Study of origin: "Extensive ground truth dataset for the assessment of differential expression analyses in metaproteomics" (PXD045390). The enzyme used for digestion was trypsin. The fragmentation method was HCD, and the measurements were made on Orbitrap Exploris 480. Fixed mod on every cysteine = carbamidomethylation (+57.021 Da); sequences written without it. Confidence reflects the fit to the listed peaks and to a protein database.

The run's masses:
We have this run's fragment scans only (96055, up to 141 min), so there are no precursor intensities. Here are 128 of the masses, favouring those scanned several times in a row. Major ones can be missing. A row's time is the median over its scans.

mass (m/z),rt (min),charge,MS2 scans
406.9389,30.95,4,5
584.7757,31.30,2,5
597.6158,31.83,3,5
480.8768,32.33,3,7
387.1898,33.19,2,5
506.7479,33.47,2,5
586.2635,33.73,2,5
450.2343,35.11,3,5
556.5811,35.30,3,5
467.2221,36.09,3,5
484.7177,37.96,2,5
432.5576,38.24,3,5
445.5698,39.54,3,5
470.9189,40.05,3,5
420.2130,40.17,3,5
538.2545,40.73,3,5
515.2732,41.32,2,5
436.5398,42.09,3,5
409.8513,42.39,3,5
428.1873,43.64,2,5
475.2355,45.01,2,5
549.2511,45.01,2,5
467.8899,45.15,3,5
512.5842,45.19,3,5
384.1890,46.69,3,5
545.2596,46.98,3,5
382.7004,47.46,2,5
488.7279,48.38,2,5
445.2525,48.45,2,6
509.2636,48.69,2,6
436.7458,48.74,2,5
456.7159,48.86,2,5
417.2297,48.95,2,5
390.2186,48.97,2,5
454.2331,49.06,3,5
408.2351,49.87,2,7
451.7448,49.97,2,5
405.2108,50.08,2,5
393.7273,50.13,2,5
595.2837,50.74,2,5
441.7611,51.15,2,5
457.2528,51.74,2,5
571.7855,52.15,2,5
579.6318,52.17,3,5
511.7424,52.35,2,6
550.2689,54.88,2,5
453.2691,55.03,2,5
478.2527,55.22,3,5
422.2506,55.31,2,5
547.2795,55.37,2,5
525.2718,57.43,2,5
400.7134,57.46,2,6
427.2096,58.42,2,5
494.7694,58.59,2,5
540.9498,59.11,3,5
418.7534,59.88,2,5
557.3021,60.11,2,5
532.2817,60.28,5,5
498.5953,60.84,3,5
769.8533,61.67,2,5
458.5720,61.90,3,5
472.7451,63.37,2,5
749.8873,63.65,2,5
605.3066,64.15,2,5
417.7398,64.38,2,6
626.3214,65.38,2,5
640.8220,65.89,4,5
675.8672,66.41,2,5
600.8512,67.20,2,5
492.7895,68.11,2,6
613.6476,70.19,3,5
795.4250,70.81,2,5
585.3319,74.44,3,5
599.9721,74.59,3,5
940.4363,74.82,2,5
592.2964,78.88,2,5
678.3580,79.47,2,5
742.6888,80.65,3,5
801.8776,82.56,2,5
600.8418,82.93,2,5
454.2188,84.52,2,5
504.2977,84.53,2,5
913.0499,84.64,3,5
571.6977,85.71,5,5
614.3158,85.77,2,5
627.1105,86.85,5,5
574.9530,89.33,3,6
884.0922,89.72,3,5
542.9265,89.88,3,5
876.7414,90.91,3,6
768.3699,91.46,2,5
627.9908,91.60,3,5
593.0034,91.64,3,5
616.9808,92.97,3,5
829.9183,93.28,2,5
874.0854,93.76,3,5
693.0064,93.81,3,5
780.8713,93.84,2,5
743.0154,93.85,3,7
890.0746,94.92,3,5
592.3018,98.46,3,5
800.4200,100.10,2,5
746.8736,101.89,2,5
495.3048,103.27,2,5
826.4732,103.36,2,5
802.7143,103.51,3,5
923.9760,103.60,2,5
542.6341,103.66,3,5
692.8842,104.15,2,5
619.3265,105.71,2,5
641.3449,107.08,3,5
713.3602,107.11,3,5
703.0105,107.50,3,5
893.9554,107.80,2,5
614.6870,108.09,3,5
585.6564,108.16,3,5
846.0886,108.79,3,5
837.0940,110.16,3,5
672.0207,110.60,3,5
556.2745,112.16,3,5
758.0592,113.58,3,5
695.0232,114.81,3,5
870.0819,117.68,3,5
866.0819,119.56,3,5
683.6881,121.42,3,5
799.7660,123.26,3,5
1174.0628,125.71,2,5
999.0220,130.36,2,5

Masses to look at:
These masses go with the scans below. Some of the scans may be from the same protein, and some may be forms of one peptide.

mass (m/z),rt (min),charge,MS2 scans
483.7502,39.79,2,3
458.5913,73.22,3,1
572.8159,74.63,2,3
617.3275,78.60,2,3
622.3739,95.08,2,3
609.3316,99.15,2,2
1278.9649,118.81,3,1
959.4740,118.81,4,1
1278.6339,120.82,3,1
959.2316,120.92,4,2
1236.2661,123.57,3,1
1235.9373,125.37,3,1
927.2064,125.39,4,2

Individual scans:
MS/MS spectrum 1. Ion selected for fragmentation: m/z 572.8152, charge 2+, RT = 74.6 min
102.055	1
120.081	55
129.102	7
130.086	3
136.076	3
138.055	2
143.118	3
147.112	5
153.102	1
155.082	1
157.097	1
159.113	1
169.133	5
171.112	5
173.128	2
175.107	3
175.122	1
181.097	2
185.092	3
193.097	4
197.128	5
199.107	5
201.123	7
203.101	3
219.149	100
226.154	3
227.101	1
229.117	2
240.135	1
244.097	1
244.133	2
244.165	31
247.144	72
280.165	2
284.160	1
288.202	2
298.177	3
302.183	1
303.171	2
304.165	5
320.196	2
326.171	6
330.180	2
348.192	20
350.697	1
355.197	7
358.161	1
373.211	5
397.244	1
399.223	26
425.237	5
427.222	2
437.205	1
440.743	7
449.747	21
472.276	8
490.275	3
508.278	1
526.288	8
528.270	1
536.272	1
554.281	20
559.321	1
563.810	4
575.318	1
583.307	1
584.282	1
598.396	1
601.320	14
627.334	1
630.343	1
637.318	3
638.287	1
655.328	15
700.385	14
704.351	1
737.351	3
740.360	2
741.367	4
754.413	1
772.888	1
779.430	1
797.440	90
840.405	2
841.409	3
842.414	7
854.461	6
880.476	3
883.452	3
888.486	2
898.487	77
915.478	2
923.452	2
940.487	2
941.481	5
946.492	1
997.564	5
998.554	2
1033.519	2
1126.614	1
Labelled peaks: 147.112: y1 +K, 244.165: y2 +P, 373.211: y3 +E, 472.276: y4 +V, 601.320: y5 +E, 700.385: y6 +V, 350.697: y6(2+), 797.440: y7 +P, 399.223: y7(2+), 898.487: y8 +T, 449.747: y8(2+), 997.564: y9 +V, 247.144: b2 +FV, 348.192: b3 +T, 129.102: y1-H2O, 130.086: y1-NH3, 226.154: y2-H2O, 355.197: y3-H2O, 583.307: y5-H2O, 779.430: y7-H2O, 880.476: y8-H2O, 440.743: y8-H2O(2+), 490.275: y9-H2O(2+), 330.180: b3-H2O, 754.413: b7-H2O, 883.452: b8-H2O, 219.149: a2, 320.196: a3, 563.810: precursor-H2O(2+), 169.133: internal PV-CO, 171.112: internal TP-CO, 173.128: internal VT-CO, 181.097: internal TP-H2O, 197.128: internal PV, 199.107: internal TP, 201.123: internal VT, 227.101: internal EP, 229.117: internal VE, 280.165: internal VTP-H2O, 298.177: internal VTP, 326.171: internal PVE, 358.161: internal EVE, 397.244: internal VTPV, 425.237: internal PVEV, 554.281: internal PVEVE, 102.055: imm. E, 120.081: imm. F
Ranked matches:
- FVTPVEVEPK (0.99)

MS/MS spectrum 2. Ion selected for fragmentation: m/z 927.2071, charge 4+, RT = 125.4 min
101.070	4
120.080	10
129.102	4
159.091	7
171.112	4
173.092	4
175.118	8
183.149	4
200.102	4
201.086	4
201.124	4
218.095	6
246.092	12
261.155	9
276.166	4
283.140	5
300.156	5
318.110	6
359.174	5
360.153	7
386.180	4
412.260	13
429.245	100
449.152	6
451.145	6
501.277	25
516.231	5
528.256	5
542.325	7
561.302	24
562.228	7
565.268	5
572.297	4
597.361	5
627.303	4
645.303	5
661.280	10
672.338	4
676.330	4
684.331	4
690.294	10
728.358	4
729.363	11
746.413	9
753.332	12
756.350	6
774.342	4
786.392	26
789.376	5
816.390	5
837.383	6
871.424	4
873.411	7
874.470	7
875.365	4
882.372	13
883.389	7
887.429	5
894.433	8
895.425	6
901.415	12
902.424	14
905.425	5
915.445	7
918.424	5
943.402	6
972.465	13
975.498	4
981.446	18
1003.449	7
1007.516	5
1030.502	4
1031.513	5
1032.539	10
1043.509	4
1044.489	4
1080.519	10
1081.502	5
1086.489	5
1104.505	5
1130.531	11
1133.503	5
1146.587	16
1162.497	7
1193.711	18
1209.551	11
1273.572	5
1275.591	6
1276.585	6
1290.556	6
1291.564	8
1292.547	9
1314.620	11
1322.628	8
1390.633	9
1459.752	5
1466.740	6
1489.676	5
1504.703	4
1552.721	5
Labelled peaks: 261.155: y2 +NK, 429.245: y4 +PA, 542.325: y5 +I, 746.413: y7 +GF, 874.470: y8 +Q, 1032.539: y10 +GT, 1146.587: y11 +N, 1459.752: y14 +EAL, 318.110: b3 +AMD, 449.152: b4 +M, 562.228: b5 +I, 690.294: b6 +Q, 875.365: b8 +GQ, 1003.449: b9 +Q, 129.102: y1-H2O, 1086.489: b10-H2O, 283.140: internal PAN, 300.156: internal AVE, 386.180: internal AQW, 101.070: imm. Q, 120.080: imm. F, 159.091: imm. W
Ranked matches:
- AMDMIQGQQTSGATSIAQWAAVEALNGTQGFIPANK (0.90)
Likely co-fragmented peptide: NMITGAAQMDGAILVCSAADGPMPQTR, charge 3, m/z 926.10; its peaks: 175.118: y1, 246.092: b2, 276.166: y2, 359.174: b3, 501.277: y4, 729.363: y6, 786.392: y7, 901.415: y8, 1290.556: y12

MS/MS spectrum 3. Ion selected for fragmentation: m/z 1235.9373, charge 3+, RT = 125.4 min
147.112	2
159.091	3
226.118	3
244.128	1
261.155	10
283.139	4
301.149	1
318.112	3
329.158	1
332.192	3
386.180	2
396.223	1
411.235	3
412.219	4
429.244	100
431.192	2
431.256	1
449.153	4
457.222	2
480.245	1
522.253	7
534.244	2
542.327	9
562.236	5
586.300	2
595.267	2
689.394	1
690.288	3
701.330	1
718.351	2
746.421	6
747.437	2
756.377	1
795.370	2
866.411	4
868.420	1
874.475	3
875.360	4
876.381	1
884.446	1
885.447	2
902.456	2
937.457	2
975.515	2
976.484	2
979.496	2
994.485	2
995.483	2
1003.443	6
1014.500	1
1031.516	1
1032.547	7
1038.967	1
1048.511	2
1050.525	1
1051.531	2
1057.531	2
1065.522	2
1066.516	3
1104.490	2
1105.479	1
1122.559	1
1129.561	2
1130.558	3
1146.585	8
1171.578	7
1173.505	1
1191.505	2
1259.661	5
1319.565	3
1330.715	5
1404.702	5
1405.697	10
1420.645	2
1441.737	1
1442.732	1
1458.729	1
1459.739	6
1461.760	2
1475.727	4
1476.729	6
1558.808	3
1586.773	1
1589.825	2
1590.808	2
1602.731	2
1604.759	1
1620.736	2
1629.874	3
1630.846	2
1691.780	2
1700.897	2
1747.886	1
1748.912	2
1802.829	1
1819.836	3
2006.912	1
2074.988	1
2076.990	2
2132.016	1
The same neutral mass as scan 2, at another charge and at about the same time. Shared peaks include scan 2's y2, y4, y5, y7, y8, y10, y11 and y14.
Labelled peaks: 147.112: y1 +K, 261.155: y2 +N, 332.192: y3 +A, 429.244: y4 +P, 542.327: y5 +I, 689.394: y6 +F, 746.421: y7 +G, 874.475: y8 +Q, 975.515: y9 +T, 1032.547: y10 +G, 1146.585: y11 +N, 1259.661: y12 +L, 1330.715: y13 +A, 1459.739: y14 +E, 1558.808: y15 +V, 1629.874: y16 +A, 1700.897: y17 +A, 318.112: b3 +AMD, 449.153: b4 +M, 562.236: b5 +I, 690.288: b6 +Q, 875.360: b8 +GQ, 1003.443: b9 +Q, 1104.490: b10 +T, 1191.505: b11 +S, 1319.565: b13 +GA, 1420.645: b14 +T, 1620.736: b16 +SI, 1691.780: b17 +A, 1819.836: b18 +Q, 244.128: y2-NH3, 411.235: y4-H2O, 412.219: y4-NH3, 1129.561: y11-NH3, 1441.737: y14-H2O, 1442.732: y14-NH3, 1173.505: b11-H2O, 1602.731: b16-H2O, 1802.829: b18-NH3, 534.244: a5, 283.139: internal PAN, 329.158: internal WAA, 386.180: internal AQW, 457.222: internal AQWA, 159.091: imm. W, 1130.558: y11-NH3 M+1
Ranked matches:
- AMDMIQGQQTSGATSIAQWAAVEALNGTQGFIPANK (0.99)
Likely co-fragmented peptide: GAPLGPDDGTIAPWAALACLPYDK, charge 2, m/z 1235.11; its peaks: 226.118: b3, 396.223: b5, 522.253: y4, 795.370: y6, 866.411: y7, 979.496: y8, 994.485: b11, 1050.525: y9, 1065.522: b12, 1404.702: y12, 1475.727: y13

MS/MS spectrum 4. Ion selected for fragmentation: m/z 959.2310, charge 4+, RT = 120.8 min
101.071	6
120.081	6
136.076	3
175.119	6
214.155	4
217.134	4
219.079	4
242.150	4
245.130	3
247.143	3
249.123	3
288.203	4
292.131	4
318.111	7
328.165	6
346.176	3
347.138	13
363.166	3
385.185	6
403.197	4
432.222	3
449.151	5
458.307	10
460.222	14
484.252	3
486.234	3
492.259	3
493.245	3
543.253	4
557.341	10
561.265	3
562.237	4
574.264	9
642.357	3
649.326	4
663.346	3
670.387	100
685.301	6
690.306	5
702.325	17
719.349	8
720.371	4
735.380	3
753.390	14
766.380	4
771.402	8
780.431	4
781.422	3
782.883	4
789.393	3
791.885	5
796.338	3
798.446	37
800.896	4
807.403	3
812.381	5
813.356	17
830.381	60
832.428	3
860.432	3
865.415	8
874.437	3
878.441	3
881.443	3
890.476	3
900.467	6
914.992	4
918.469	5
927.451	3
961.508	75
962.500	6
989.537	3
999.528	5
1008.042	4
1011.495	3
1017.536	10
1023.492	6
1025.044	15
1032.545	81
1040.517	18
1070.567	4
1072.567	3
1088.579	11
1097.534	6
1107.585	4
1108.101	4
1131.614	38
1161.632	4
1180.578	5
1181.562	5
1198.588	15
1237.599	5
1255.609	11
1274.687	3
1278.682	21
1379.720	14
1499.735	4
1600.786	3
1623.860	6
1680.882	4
Relative to scan 2, this peptide measures about 128.10 Da heavier. Shared peaks include that scan's b3, b4, b5 and b6. Moved by the same mass: that scan's y4 to 557.341 (y5 here), y11 to 1274.687 (y12 here).
Labelled peaks: 557.341: y5, 1274.687: y12, 914.992: y18(2+), 1008.042: y19(2+) +W, 1107.585: y21(2+) +AQ, 318.111: b3 +AMD, 449.151: b4 +M, 562.237: b5 +I, 690.306: b6 +Q, 999.528: y19-NH3(2+), 101.071: imm. Q, 120.081: imm. F
Ranked matches:
- AMDMIQGQQTSGATSIAQWAAVEALNGTQGFIPANKK (0.90)
Likely co-fragmented peptide: M[Oxidation]AQLNQQPLGTGPFTFVAYQPDAVIR, charge 3, m/z 960.15; its peaks: 175.119: y1, 219.079: b2, 288.203: y2, 347.138: b3, 458.307: y4, 460.222: b4, 574.264: b5, 670.387: y6, 702.325: b6, 798.446: y7, 830.381: b7, 961.508: y8, 1032.545: y9, 1040.517: b9, 1097.534: b10, 1131.614: y10, 1198.588: b11, 1255.609: b12, 1278.682: y11, 1499.735: b14, 1600.786: b15, 1623.860: y14, 1680.882: y15

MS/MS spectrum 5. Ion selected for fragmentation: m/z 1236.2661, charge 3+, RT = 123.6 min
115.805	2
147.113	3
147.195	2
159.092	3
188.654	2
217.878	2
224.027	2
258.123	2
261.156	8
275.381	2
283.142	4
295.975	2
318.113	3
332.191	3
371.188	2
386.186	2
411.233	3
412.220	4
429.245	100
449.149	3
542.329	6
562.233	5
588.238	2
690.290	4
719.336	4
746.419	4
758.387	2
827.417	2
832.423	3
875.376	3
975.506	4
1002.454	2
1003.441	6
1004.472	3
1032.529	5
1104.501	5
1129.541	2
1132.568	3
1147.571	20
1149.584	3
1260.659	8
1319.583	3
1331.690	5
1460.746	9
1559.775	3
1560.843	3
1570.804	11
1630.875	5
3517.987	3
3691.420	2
Against scan 2, the neutral mass is about 0.98 Da heavier. Recurring here: scan 2's b6, b8, b9, y2, y4, y5, y7 and y10. Moved by the same mass: that scan's y11 to 1147.571, y14 to 1460.746.
Labelled peaks: 147.113: y1 +K, 261.156: y2 +N, 332.191: y3 +A, 429.245: y4 +P, 542.329: y5 +I, 746.419: y7 +GF, 975.506: y9 +TQ, 1032.529: y10 +G, 1147.571: y11 +N[Deamidated], 1260.659: y12 +L, 1331.690: y13 +A, 1460.746: y14 +E, 1630.875: y16 +AV, 318.113: b3 +AMD, 449.149: b4 +M, 562.233: b5 +I, 690.290: b6 +Q, 875.376: b8 +GQ, 1003.441: b9 +Q, 1104.501: b10 +T, 1319.583: b13 +SGA, 411.233: y4-H2O, 412.220: y4-NH3, 258.123: internal WA, 283.142: internal PAN, 159.092: imm. W
Ranked matches:
- AMDMIQGQQTSGATSIAQWAAVEALN[Deamidated]GTQGFIPANK (0.98)

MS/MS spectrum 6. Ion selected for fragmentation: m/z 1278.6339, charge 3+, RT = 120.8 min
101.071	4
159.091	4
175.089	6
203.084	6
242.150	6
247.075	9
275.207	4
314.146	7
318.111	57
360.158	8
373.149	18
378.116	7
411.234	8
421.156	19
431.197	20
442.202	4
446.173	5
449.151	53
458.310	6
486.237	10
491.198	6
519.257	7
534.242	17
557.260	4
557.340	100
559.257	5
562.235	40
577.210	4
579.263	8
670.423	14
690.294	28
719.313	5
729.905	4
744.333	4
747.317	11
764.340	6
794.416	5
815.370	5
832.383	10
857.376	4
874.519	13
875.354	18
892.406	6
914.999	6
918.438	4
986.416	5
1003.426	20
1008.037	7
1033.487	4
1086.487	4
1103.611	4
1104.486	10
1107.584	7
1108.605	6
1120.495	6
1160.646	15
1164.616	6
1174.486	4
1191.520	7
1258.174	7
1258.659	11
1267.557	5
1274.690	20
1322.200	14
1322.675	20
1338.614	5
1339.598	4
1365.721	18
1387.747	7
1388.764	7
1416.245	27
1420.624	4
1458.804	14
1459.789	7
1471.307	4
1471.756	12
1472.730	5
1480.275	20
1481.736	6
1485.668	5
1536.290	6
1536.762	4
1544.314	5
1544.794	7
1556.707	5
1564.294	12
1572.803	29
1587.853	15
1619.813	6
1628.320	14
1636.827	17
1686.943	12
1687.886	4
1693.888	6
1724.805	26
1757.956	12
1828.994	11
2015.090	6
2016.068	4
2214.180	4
Same neutral mass as scan 4, in a different charge state and at about the same time. Recurring here: that scan's b4, b5, b6, y5, y12, y18(2+), y19(2+) and y21(2+).
Labelled peaks: 275.207: y2 +KK, 557.340: y5 +PAN, 670.423: y6 +I, 874.519: y8 +GF, 1103.611: y10 +TQ, 1160.646: y11 +G, 1274.690: y12 +N, 1387.747: y13 +L, 1458.804: y14 +A, 729.905: y14(2+), 1587.853: y15 +E, 794.416: y15(2+), 1686.943: y16 +V, 1757.956: y17 +A, 1828.994: y18 +A, 914.999: y18(2+), 2015.090: y19 +W, 1008.037: y19(2+), 2214.180: y21 +AQ, 1107.584: y21(2+), 1258.174: y24(2+) +TSI, 1322.200: y26(2+) +GA, 1365.721: y27(2+) +S, 1416.245: y28(2+) +T, 1480.275: y29(2+) +Q, 1544.314: y30(2+) +Q, 1572.803: y31(2+) +G, 1636.827: y32(2+) +Q, 203.084: b2 +AM, 318.111: b3 +D, 449.151: b4 +M, 562.235: b5 +I, 690.294: b6 +Q, 747.317: b7 +G, 1003.426: b9 +QQ, 1104.486: b10 +T, 1191.520: b11 +S, 1420.624: b14 +GAT, 1471.756: y29-NH3(2+), 1564.294: y31-NH3(2+), 1628.320: y32-NH3(2+), 857.376: b8-H2O, 986.416: b9-NH3, 1086.487: b10-H2O, 1174.486: b11-NH3, 175.089: a2, 421.156: a4, 534.242: a5, 242.150: internal IQ, 247.075: internal MD, 314.146: internal QGQ, 360.158: internal DMI, 378.116: internal MDM, 411.234: internal PANK, 442.202: internal QGQQ, 491.198: internal MDMI, 101.071: imm. Q, 159.091: imm. W
Ranked matches:
- AMDMIQGQQTSGATSIAQWAAVEALNGTQGFIPANKK (0.99)
Likely co-fragmented peptide: LAEDQFQPAAFAFSDDNAVWADK, charge 2, m/z 1278.58; its peaks: 519.257: y4, 557.260: b5, 832.383: b7, 918.438: y8, 1120.495: y10, 1267.557: y11, 1485.668: y13, 1556.707: y14

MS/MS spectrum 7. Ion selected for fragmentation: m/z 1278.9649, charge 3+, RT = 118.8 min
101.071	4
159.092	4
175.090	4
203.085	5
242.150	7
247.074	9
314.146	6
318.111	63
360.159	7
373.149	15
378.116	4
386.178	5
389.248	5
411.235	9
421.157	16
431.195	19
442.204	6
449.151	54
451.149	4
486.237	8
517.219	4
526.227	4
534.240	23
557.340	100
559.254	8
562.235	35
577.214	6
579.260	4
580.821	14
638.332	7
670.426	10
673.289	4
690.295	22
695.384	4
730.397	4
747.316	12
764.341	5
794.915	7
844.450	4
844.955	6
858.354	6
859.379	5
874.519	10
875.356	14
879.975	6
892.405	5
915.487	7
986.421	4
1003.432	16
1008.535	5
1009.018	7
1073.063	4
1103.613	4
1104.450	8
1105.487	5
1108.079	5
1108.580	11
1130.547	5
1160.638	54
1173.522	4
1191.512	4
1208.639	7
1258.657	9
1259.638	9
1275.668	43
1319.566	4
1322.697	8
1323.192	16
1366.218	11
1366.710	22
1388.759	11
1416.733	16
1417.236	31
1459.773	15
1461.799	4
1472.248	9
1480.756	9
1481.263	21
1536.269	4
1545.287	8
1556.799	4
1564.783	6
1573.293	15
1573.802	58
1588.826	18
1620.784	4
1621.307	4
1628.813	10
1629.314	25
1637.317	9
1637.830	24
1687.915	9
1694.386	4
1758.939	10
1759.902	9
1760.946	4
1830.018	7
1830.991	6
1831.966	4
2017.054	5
Against scan 4, the neutral mass is about 0.98 Da heavier. Shared peaks include scan 4's b3, b4, b5, b6 and y5. Shifted by that mass, divided by the ion's charge: that scan's y12 to 1275.668, y18(2+) to 915.487, y19(2+) to 1008.535, y21(2+) to 1108.079.
Labelled peaks: 389.248: y3 +NKK, 557.340: y5 +PA, 670.426: y6 +I, 874.519: y8 +GF, 1103.613: y10 +TQ, 1160.638: y11 +G, 580.821: y11(2+), 1275.668: y12 +N[Deamidated], 638.332: y12(2+), 1388.759: y13 +L, 1459.773: y14 +A, 730.397: y14(2+), 1588.826: y15 +E, 794.915: y15(2+), 1687.915: y16 +V, 844.450: y16(2+), 1758.939: y17 +A, 879.975: y17(2+), 915.487: y18(2+) +A, 1008.535: y19(2+) +W, 1108.079: y21(2+) +AQ, 1258.657: y24(2+) +TSI, 1322.697: y26(2+) +GA, 1366.218: y27(2+) +S, 1416.733: y28(2+) +T, 1480.756: y29(2+) +Q, 1573.293: y31(2+) +GQ, 1637.317: y32(2+) +Q, 203.085: b2 +AM, 318.111: b3 +D, 449.151: b4 +M, 562.235: b5 +I, 690.295: b6 +Q, 747.316: b7 +G, 1003.432: b9 +QQ, 1191.512: b11 +TS, 1319.566: b13 +GA, 1472.248: y29-NH3(2+), 1536.269: y30-NH3(2+), 1564.783: y31-NH3(2+), 1628.813: y32-NH3(2+), 858.354: b8-NH3, 986.421: b9-NH3, 175.090: a2, 421.157: a4, 534.240: a5, 242.150: internal IQ, 247.074: internal MD, 314.146: internal QGQ, 360.159: internal DMI, 378.116: internal MDM, 386.178: internal AQW, 411.235: internal PANK, 442.204: internal QGQQ, 101.071: imm. Q, 159.092: imm. W, 844.955: y16(2+) M+1, 1108.580: y21(2+) M+1, 1323.192: y26(2+) M+1, 1366.710: y27(2+) M+1, 1417.236: y28(2+) M+1, 1481.263: y29(2+) M+1, 1629.314: y32-NH3(2+) M+1, 1637.830: y32(2+) M+1
Ranked matches:
- AMDMIQGQQTSGATSIAQWAAVEALN[Deamidated]GTQGFIPANKK (0.99)

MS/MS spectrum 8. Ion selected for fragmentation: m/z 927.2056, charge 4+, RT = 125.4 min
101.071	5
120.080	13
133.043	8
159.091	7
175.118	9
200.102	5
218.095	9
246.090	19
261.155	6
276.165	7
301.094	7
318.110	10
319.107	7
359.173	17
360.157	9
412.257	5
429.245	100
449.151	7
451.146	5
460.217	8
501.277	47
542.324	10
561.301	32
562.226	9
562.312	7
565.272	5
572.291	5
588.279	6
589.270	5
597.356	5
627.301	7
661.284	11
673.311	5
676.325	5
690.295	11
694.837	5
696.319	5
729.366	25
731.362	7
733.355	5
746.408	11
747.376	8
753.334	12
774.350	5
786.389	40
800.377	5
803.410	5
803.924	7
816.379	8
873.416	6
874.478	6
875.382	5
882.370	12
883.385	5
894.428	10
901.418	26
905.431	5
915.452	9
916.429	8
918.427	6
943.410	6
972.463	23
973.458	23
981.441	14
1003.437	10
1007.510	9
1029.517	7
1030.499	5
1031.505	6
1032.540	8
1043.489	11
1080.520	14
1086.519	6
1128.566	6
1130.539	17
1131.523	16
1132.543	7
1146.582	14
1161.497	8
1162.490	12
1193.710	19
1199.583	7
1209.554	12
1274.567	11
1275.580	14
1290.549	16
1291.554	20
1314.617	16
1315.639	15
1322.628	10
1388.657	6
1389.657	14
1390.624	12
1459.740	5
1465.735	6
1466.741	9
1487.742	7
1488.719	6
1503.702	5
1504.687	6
The same neutral mass as scan 3, in a different charge state and at about the same time. Shared peaks include scan 3's y2, y4, y5, y7, y8, y10, y11 and y14.
Labelled peaks: 261.155: y2 +NK, 429.245: y4 +PA, 542.324: y5 +I, 746.408: y7 +GF, 874.478: y8 +Q, 1032.540: y10 +GT, 1146.582: y11 +N, 1459.740: y14 +EAL, 318.110: b3 +AMD, 449.151: b4 +M, 562.226: b5 +I, 690.295: b6 +Q, 875.382: b8 +GQ, 1003.437: b9 +Q, 1128.566: y11-H2O, 360.157: internal DMI, 101.071: imm. Q, 120.080: imm. F, 159.091: imm. W
Ranked matches:
- AMDMIQGQQTSGATSIAQWAAVEALNGTQGFIPANK (0.90)
Likely co-fragmented peptide: NMITGAAQMDGAILVCSAADGPMPQTR, charge 3, m/z 926.10; its peaks: 175.118: y1, 246.090: b2, 276.165: y2, 359.173: b3, 460.217: b4, 501.277: y4, 588.279: b6, 729.366: y6, 786.389: y7, 901.418: y8, 1043.489: y10, 1161.497: b12, 1290.549: y12

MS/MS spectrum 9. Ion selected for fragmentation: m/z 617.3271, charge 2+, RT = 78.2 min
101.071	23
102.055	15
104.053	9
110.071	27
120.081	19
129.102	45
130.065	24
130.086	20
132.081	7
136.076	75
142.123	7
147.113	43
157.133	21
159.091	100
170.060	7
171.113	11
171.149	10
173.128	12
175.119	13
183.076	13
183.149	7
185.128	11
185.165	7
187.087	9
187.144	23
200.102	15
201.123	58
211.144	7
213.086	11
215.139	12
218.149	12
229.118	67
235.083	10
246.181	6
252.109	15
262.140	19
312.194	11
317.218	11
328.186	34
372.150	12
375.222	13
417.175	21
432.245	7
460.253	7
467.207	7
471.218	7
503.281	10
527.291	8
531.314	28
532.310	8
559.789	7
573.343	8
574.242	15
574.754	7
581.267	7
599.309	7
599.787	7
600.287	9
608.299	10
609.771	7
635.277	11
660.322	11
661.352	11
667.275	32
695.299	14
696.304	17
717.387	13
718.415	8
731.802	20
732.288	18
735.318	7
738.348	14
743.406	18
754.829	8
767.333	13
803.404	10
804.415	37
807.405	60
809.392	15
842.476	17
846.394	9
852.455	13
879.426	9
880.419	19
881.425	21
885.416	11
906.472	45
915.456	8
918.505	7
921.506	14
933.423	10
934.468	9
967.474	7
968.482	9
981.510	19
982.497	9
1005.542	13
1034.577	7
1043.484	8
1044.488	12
Labelled peaks: 147.113: y1 +K, 218.149: y2 +A, 460.253: y4 +NQ, 573.343: y5 +L, 807.405: y7 +SM[Oxidation], 906.472: y8 +V, 1005.542: y9 +V, 503.281: y9(2+), 229.118: b2 +DL, 328.186: b3 +V, 129.102: y1-H2O, 130.086: y1-NH3, 743.406: y7-CH4SO, 842.476: y8-CH4SO, 201.123: a2, 101.071: imm. Q, 104.053: imm. M
Ranked matches:
- DLVVSM[Oxidation]LNQAK (0.99)

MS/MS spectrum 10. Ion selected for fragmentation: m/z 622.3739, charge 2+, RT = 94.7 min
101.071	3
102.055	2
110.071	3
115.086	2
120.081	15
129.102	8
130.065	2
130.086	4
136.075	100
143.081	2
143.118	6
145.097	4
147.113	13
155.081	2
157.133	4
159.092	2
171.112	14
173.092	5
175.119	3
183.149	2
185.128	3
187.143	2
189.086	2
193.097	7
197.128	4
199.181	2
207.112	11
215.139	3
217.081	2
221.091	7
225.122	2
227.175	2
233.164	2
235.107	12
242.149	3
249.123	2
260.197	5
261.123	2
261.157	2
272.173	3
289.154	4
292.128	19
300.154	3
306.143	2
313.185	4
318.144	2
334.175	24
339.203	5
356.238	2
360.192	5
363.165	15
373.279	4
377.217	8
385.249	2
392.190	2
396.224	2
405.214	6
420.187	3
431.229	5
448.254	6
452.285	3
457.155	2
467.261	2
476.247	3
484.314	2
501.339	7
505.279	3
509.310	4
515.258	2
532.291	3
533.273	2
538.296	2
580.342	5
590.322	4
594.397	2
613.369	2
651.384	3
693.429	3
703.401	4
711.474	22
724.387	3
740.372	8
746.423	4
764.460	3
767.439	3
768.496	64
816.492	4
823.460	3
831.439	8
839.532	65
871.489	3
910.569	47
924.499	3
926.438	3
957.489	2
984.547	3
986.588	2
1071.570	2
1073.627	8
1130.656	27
Labelled peaks: 147.113: y1 +K, 260.197: y2 +I, 373.279: y3 +L, 501.339: y4 +Q, 711.474: y6 +PI, 356.238: y6(2+), 768.496: y7 +G, 839.532: y8 +A, 910.569: y9 +A, 1073.627: y10 +Y, 1130.656: y11 +G, 171.112: b2 +IG, 334.175: b3 +Y, 405.214: b4 +A, 476.247: b5 +A, 533.273: b6 +G, 984.547: b10, 129.102: y1-H2O, 130.086: y1-NH3, 484.314: y4-NH3, 515.258: b6-H2O, 143.118: a2, 377.217: a4, 448.254: a5, 505.279: a6, 613.369: precursor-H2O(2+), 115.086: internal AA-CO, 143.081: internal AA, 155.081: internal GP, 193.097: internal GY-CO, 199.181: internal LI-CO, 207.112: internal YA-CO, 221.091: internal GY, 227.175: internal LI, 235.107: internal YA, 242.149: internal IQ, 292.128: internal GYA, 306.143: internal YAA, 339.203: internal PIQ, 363.165: internal GYAA, 396.224: internal GPIQ, 452.285: internal PIQL, 101.071: imm. Q, 136.075: imm. Y
Ranked matches:
- IGYAAGPIQLIK (0.99)

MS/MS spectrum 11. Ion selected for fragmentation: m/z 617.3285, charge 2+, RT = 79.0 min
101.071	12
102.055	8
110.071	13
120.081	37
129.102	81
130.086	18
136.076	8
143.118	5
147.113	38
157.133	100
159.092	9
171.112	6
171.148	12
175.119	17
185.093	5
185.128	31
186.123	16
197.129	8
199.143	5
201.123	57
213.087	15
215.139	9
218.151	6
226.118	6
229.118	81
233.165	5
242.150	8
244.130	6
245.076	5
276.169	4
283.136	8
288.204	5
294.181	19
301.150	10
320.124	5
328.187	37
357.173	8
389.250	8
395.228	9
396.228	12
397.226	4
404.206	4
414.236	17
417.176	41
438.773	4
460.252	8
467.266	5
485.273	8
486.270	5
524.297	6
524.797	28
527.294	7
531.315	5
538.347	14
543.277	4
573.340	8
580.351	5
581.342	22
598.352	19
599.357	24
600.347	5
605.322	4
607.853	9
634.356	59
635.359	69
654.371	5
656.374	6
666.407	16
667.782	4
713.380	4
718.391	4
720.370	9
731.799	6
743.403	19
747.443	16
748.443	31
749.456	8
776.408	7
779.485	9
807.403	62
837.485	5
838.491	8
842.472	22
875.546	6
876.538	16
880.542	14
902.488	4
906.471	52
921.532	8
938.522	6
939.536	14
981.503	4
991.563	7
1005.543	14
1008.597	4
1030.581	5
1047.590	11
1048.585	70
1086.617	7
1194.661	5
Same precursor as scan 9. The peaks in common include scan 9's b3, y1, y2, y4, y5, y7, y8 and y9.
Labelled peaks: 147.113: y1 +K, 218.151: y2 +A, 460.252: y4 +NQ, 573.340: y5 +L, 720.370: y6 +M[Oxidation], 807.403: y7 +S, 404.206: y7(2+), 906.471: y8 +V, 1005.543: y9 +V, 229.118: b2 +DL, 328.187: b3 +V, 129.102: y1-H2O, 130.086: y1-NH3, 656.374: y6-CH4SO, 743.403: y7-CH4SO, 842.472: y8-CH4SO, 201.123: a2, 101.071: imm. Q
Ranked matches:
- DLVVSM[Oxidation]LNQAK (0.99)

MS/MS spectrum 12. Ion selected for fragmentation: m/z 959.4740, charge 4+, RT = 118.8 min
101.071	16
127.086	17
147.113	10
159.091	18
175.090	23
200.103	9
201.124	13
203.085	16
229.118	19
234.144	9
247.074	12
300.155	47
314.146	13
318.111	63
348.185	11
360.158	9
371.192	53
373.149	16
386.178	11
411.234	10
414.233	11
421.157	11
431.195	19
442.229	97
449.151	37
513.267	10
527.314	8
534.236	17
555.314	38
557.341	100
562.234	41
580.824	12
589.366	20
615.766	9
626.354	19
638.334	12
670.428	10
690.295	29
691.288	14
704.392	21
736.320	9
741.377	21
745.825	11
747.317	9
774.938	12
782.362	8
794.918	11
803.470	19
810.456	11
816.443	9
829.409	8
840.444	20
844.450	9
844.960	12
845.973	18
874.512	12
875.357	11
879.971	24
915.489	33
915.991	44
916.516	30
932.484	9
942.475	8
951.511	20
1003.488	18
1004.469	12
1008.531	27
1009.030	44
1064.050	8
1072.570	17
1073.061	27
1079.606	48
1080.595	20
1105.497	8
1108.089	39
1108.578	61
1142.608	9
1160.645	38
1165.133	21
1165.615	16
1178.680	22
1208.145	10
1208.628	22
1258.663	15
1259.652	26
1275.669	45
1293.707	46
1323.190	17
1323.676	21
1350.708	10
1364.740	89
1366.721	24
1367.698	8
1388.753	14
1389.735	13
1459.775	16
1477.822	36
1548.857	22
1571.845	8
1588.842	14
The same neutral mass as scan 7, in a different charge state and at about the same time. Recurring here: scan 7's y15, y15(2+), y16(2+), y17(2+), y18(2+), y19(2+), y21(2+) and y24(2+).
Labelled peaks: 147.113: y1 +K, 557.341: y5, 670.428: y6 +I, 874.512: y8 +GF, 1160.645: y11 +GTQ, 580.824: y11(2+), 1275.669: y12 +N[Deamidated], 638.334: y12(2+), 1388.753: y13 +L, 1459.775: y14 +A, 1588.842: y15 +E, 794.918: y15(2+), 844.450: y16(2+) +V, 879.971: y17(2+) +A, 915.489: y18(2+) +A, 1008.531: y19(2+) +W, 1072.570: y20(2+) +Q, 1108.089: y21(2+) +A, 1208.145: y23(2+) +SI, 1258.663: y24(2+) +T, 203.085: b2 +AM, 318.111: b3 +D, 449.151: b4 +M, 562.234: b5 +I, 690.295: b6 +Q, 747.317: b7 +G, 1064.050: y20-NH3(2+), 175.090: a2, 421.157: a4, 300.155: internal AVE, 314.146: internal QGQ, 360.158: internal DMI, 371.192: internal AAVE, 411.234: internal PANK, 101.071: imm. Q, 159.091: imm. W, 915.991: y18(2+) M+1, 1009.030: y19(2+) M+1
Ranked matches:
- AMDMIQGQQTSGATSIAQWAAVEALN[Deamidated]GTQGFIPANKK (0.99)

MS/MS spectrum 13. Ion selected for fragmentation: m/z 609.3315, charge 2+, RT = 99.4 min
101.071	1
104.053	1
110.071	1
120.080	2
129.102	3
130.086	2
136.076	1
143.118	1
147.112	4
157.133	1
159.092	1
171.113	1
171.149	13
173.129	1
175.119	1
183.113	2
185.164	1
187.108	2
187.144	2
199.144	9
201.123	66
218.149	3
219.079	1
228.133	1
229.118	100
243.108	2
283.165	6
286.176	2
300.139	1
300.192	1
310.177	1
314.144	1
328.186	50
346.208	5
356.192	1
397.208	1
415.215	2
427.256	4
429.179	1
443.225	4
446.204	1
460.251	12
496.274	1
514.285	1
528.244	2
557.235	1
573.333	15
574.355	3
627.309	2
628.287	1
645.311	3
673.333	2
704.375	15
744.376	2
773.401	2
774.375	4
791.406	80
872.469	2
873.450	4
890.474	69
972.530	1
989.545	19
Against scan 9, the neutral mass is about 15.99 Da lighter. Recurring here: that scan's b2, b3, y1, y2, y4 and y5. Shifted by that mass: scan 9's y7 to 791.406, y8 to 890.474, y9 to 989.545.
Labelled peaks: 147.112: y1 +K, 218.149: y2 +A, 346.208: y3 +Q, 460.251: y4 +N, 573.333: y5 +L, 704.375: y6 +M, 791.406: y7 +S, 890.474: y8 +V, 989.545: y9 +V, 229.118: b2 +DL, 328.186: b3 +V, 427.256: b4 +V, 514.285: b5 +S, 129.102: y1-H2O, 130.086: y1-NH3, 443.225: y4-NH3, 773.401: y7-H2O, 774.375: y7-NH3, 873.450: y8-NH3, 310.177: b3-H2O, 496.274: b5-H2O, 201.123: a2, 300.192: a3, 171.149: internal VV-CO, 187.108: internal VS, 199.144: internal VV, 219.079: internal SM, 228.133: internal LN, 243.108: internal NQ, 286.176: internal VVS, 314.144: internal NQA, 356.192: internal LNQ, 446.204: internal SMLN, 101.071: imm. Q, 104.053: imm. M
Ranked matches:
- DLVVSMLNQAK (0.99)

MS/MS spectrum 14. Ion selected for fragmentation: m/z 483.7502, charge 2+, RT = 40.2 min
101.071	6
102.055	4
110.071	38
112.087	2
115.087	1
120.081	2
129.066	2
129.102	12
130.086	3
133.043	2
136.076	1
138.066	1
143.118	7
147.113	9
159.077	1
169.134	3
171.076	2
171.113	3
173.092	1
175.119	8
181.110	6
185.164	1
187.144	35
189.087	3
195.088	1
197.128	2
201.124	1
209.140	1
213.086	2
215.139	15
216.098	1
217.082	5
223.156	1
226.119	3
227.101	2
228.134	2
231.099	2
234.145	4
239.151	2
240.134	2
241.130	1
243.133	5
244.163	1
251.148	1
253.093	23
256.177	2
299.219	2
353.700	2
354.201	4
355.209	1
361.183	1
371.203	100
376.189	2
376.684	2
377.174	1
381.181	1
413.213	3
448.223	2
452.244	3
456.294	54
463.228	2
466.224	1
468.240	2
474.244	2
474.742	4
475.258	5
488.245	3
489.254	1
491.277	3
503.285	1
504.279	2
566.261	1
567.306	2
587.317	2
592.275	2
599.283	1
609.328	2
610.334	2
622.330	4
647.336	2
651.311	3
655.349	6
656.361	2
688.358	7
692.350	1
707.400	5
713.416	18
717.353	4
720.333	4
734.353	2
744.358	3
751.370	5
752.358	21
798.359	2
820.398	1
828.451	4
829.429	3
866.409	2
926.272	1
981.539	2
Labelled peaks: 147.113: y1 +K, 234.145: y2 +S, 504.279: y5 +NGV, 651.311: y6 +M[Oxidation], 752.358: y7 +T, 376.684: y7(2+), 215.139: b2 +TL, 463.228: b4 +TM[Oxidation], 820.398: b8, 129.102: y1-H2O, 130.086: y1-NH3, 587.317: y6-CH4SO, 688.358: y7-CH4SO, 734.353: y7-H2O, 197.128: b2-H2O, 187.144: a2, 474.742: precursor-H2O(2+)
Ranked matches:
- TLTM[Oxidation]NGVSK (0.99)

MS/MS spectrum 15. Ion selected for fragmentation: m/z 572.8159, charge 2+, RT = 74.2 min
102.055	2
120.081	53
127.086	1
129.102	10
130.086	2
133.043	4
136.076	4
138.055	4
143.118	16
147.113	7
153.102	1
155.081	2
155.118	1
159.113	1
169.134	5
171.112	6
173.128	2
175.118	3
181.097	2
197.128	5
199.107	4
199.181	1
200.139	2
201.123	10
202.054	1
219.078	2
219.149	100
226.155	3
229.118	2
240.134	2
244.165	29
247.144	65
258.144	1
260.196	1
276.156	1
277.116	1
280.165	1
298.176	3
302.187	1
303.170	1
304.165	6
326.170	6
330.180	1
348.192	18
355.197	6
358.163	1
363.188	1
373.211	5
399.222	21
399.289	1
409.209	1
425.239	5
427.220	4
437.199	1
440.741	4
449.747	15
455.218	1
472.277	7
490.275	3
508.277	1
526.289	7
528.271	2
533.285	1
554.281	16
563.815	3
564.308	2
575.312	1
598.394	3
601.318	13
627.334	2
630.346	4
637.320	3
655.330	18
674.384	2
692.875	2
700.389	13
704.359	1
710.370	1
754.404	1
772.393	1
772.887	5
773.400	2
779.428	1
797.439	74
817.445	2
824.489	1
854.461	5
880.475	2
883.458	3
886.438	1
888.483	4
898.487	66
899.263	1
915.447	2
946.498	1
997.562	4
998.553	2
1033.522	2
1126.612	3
The same precursor as scan 1 and at about the same time. Recurring here: scan 1's y4, y5, y6, y7, y7(2+), y8, y8(2+) and y9.
Labelled peaks: 147.113: y1 +K, 244.165: y2 +P, 373.211: y3 +E, 472.277: y4 +V, 601.318: y5 +E, 700.389: y6 +V, 797.439: y7 +P, 399.222: y7(2+), 898.487: y8 +T, 449.747: y8(2+), 997.562: y9 +V, 247.144: b2 +FV, 348.192: b3 +T, 129.102: y1-H2O, 130.086: y1-NH3, 226.155: y2-H2O, 355.197: y3-H2O, 779.428: y7-H2O, 880.475: y8-H2O, 440.741: y8-H2O(2+), 490.275: y9-H2O(2+), 330.180: b3-H2O, 883.458: b8-H2O, 219.149: a2, 563.815: precursor-H2O(2+), 564.308: precursor-NH3(2+), 169.134: internal PV-CO, 171.112: internal TP-CO, 181.097: internal TP-H2O, 197.128: internal PV, 199.107: internal TP, 229.118: internal VE, 280.165: internal VTP-H2O, 298.176: internal VTP, 326.170: internal PVE, 358.163: internal EVE, 425.239: internal PVEV, 427.220: internal TPVE, 554.281: internal PVEVE, 102.055: imm. E, 120.081: imm. F
Ranked matches:
- FVTPVEVEPK (0.99)
Likely co-fragmented peptide: ISELEDLTAR, charge 2, m/z 573.80; its peaks: 175.118: y1, 201.123: b2, 575.312: y5, 704.359: y6, 817.445: y7, 1033.522: y9

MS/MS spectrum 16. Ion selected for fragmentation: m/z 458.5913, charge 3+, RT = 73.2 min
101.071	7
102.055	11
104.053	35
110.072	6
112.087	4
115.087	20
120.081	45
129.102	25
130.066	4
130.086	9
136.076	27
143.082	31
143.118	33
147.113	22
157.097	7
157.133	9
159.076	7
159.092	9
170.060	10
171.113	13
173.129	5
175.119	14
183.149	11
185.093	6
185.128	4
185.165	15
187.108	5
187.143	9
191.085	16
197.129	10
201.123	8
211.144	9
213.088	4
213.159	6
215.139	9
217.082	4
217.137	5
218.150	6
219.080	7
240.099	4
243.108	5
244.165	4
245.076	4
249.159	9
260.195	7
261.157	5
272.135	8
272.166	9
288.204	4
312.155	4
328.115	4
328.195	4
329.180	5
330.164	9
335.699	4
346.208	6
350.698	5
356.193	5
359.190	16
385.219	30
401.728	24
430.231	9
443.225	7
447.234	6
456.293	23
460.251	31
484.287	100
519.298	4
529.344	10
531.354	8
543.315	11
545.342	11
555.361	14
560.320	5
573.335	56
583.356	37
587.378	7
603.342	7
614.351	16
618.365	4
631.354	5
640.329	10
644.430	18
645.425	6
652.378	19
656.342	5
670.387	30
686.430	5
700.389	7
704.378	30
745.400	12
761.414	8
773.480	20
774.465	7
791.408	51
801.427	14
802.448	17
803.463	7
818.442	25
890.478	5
Relative to scan 13, this peptide measures about 156.10 Da heavier. Shared peaks include that scan's y1, y2, y3, y4, y5, y6, y7 and y8. Shifted by that mass: that scan's b2 to 385.219 (b3 here), b3 to 484.287 (b4 here), b4 to 583.356 (b5 here), b5 to 670.387 (b6 here).
Labelled peaks: 147.113: y1 +K, 218.150: y2 +A, 346.208: y3 +Q, 460.251: y4 +N, 573.335: y5 +L, 704.378: y6 +M, 791.408: y7 +S, 890.478: y8 +V, 272.135: b2 +RD, 385.219: b3 +L, 484.287: b4 +V, 583.356: b5 +V, 670.387: b6 +S, 335.699: b6(2+), 801.427: b7 +M, 129.102: y1-H2O, 130.086: y1-NH3, 201.123: y2-NH3, 328.195: y3-H2O, 329.180: y3-NH3, 443.225: y4-NH3, 652.378: b6-H2O, 456.293: a4, 555.361: a5, 356.193: internal LNQ, 101.071: imm. Q, 104.053: imm. M, 112.087: imm. R-NH3
Ranked matches:
- RDLVVSMLNQAK (0.99)
Likely co-fragmented peptide: VGFALAPDK, charge 2, m/z 459.26; its peaks: 157.097: b2, 359.190: y3, 430.231: y4, 543.315: y5, 614.351: y6, 761.414: y7, 818.442: y8

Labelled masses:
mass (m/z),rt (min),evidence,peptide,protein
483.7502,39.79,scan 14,TLTM[Oxidation]NGVSK,aatA
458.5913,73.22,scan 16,RDLVVSMLNQAK,aatA
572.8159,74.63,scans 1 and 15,FVTPVEVEPK,aatA
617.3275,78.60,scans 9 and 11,DLVVSM[Oxidation]LNQAK,aatA
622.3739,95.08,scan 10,IGYAAGPIQLIK,aatA
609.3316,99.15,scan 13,DLVVSMLNQAK,aatA
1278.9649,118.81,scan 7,AMDMIQGQQTSGATSIAQWAAVEALN[Deamidated]GTQGFIPANKK,aatA
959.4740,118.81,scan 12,AMDMIQGQQTSGATSIAQWAAVEALN[Deamidated]GTQGFIPANKK,aatA
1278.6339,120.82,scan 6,AMDMIQGQQTSGATSIAQWAAVEALNGTQGFIPANKK,aatA
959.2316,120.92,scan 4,AMDMIQGQQTSGATSIAQWAAVEALNGTQGFIPANKK,aatA
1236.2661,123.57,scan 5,AMDMIQGQQTSGATSIAQWAAVEALN[Deamidated]GTQGFIPANK,aatA
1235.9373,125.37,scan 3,AMDMIQGQQTSGATSIAQWAAVEALNGTQGFIPANK,aatA
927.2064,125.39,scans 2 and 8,AMDMIQGQQTSGATSIAQWAAVEALNGTQGFIPANK,aatA

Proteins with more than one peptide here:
- Scans 1, 2, 3, 4, 5, 6, 7, 8, 9, 10, 11, 12, 13, 14, 15 and 16: 7 peptides of Aminotransferase (aatA, Q1MDP6, Rhizobium johnstonii). These scans cover residues 217-226, 231-239, 248-296 and 302-313 of its 400 residues.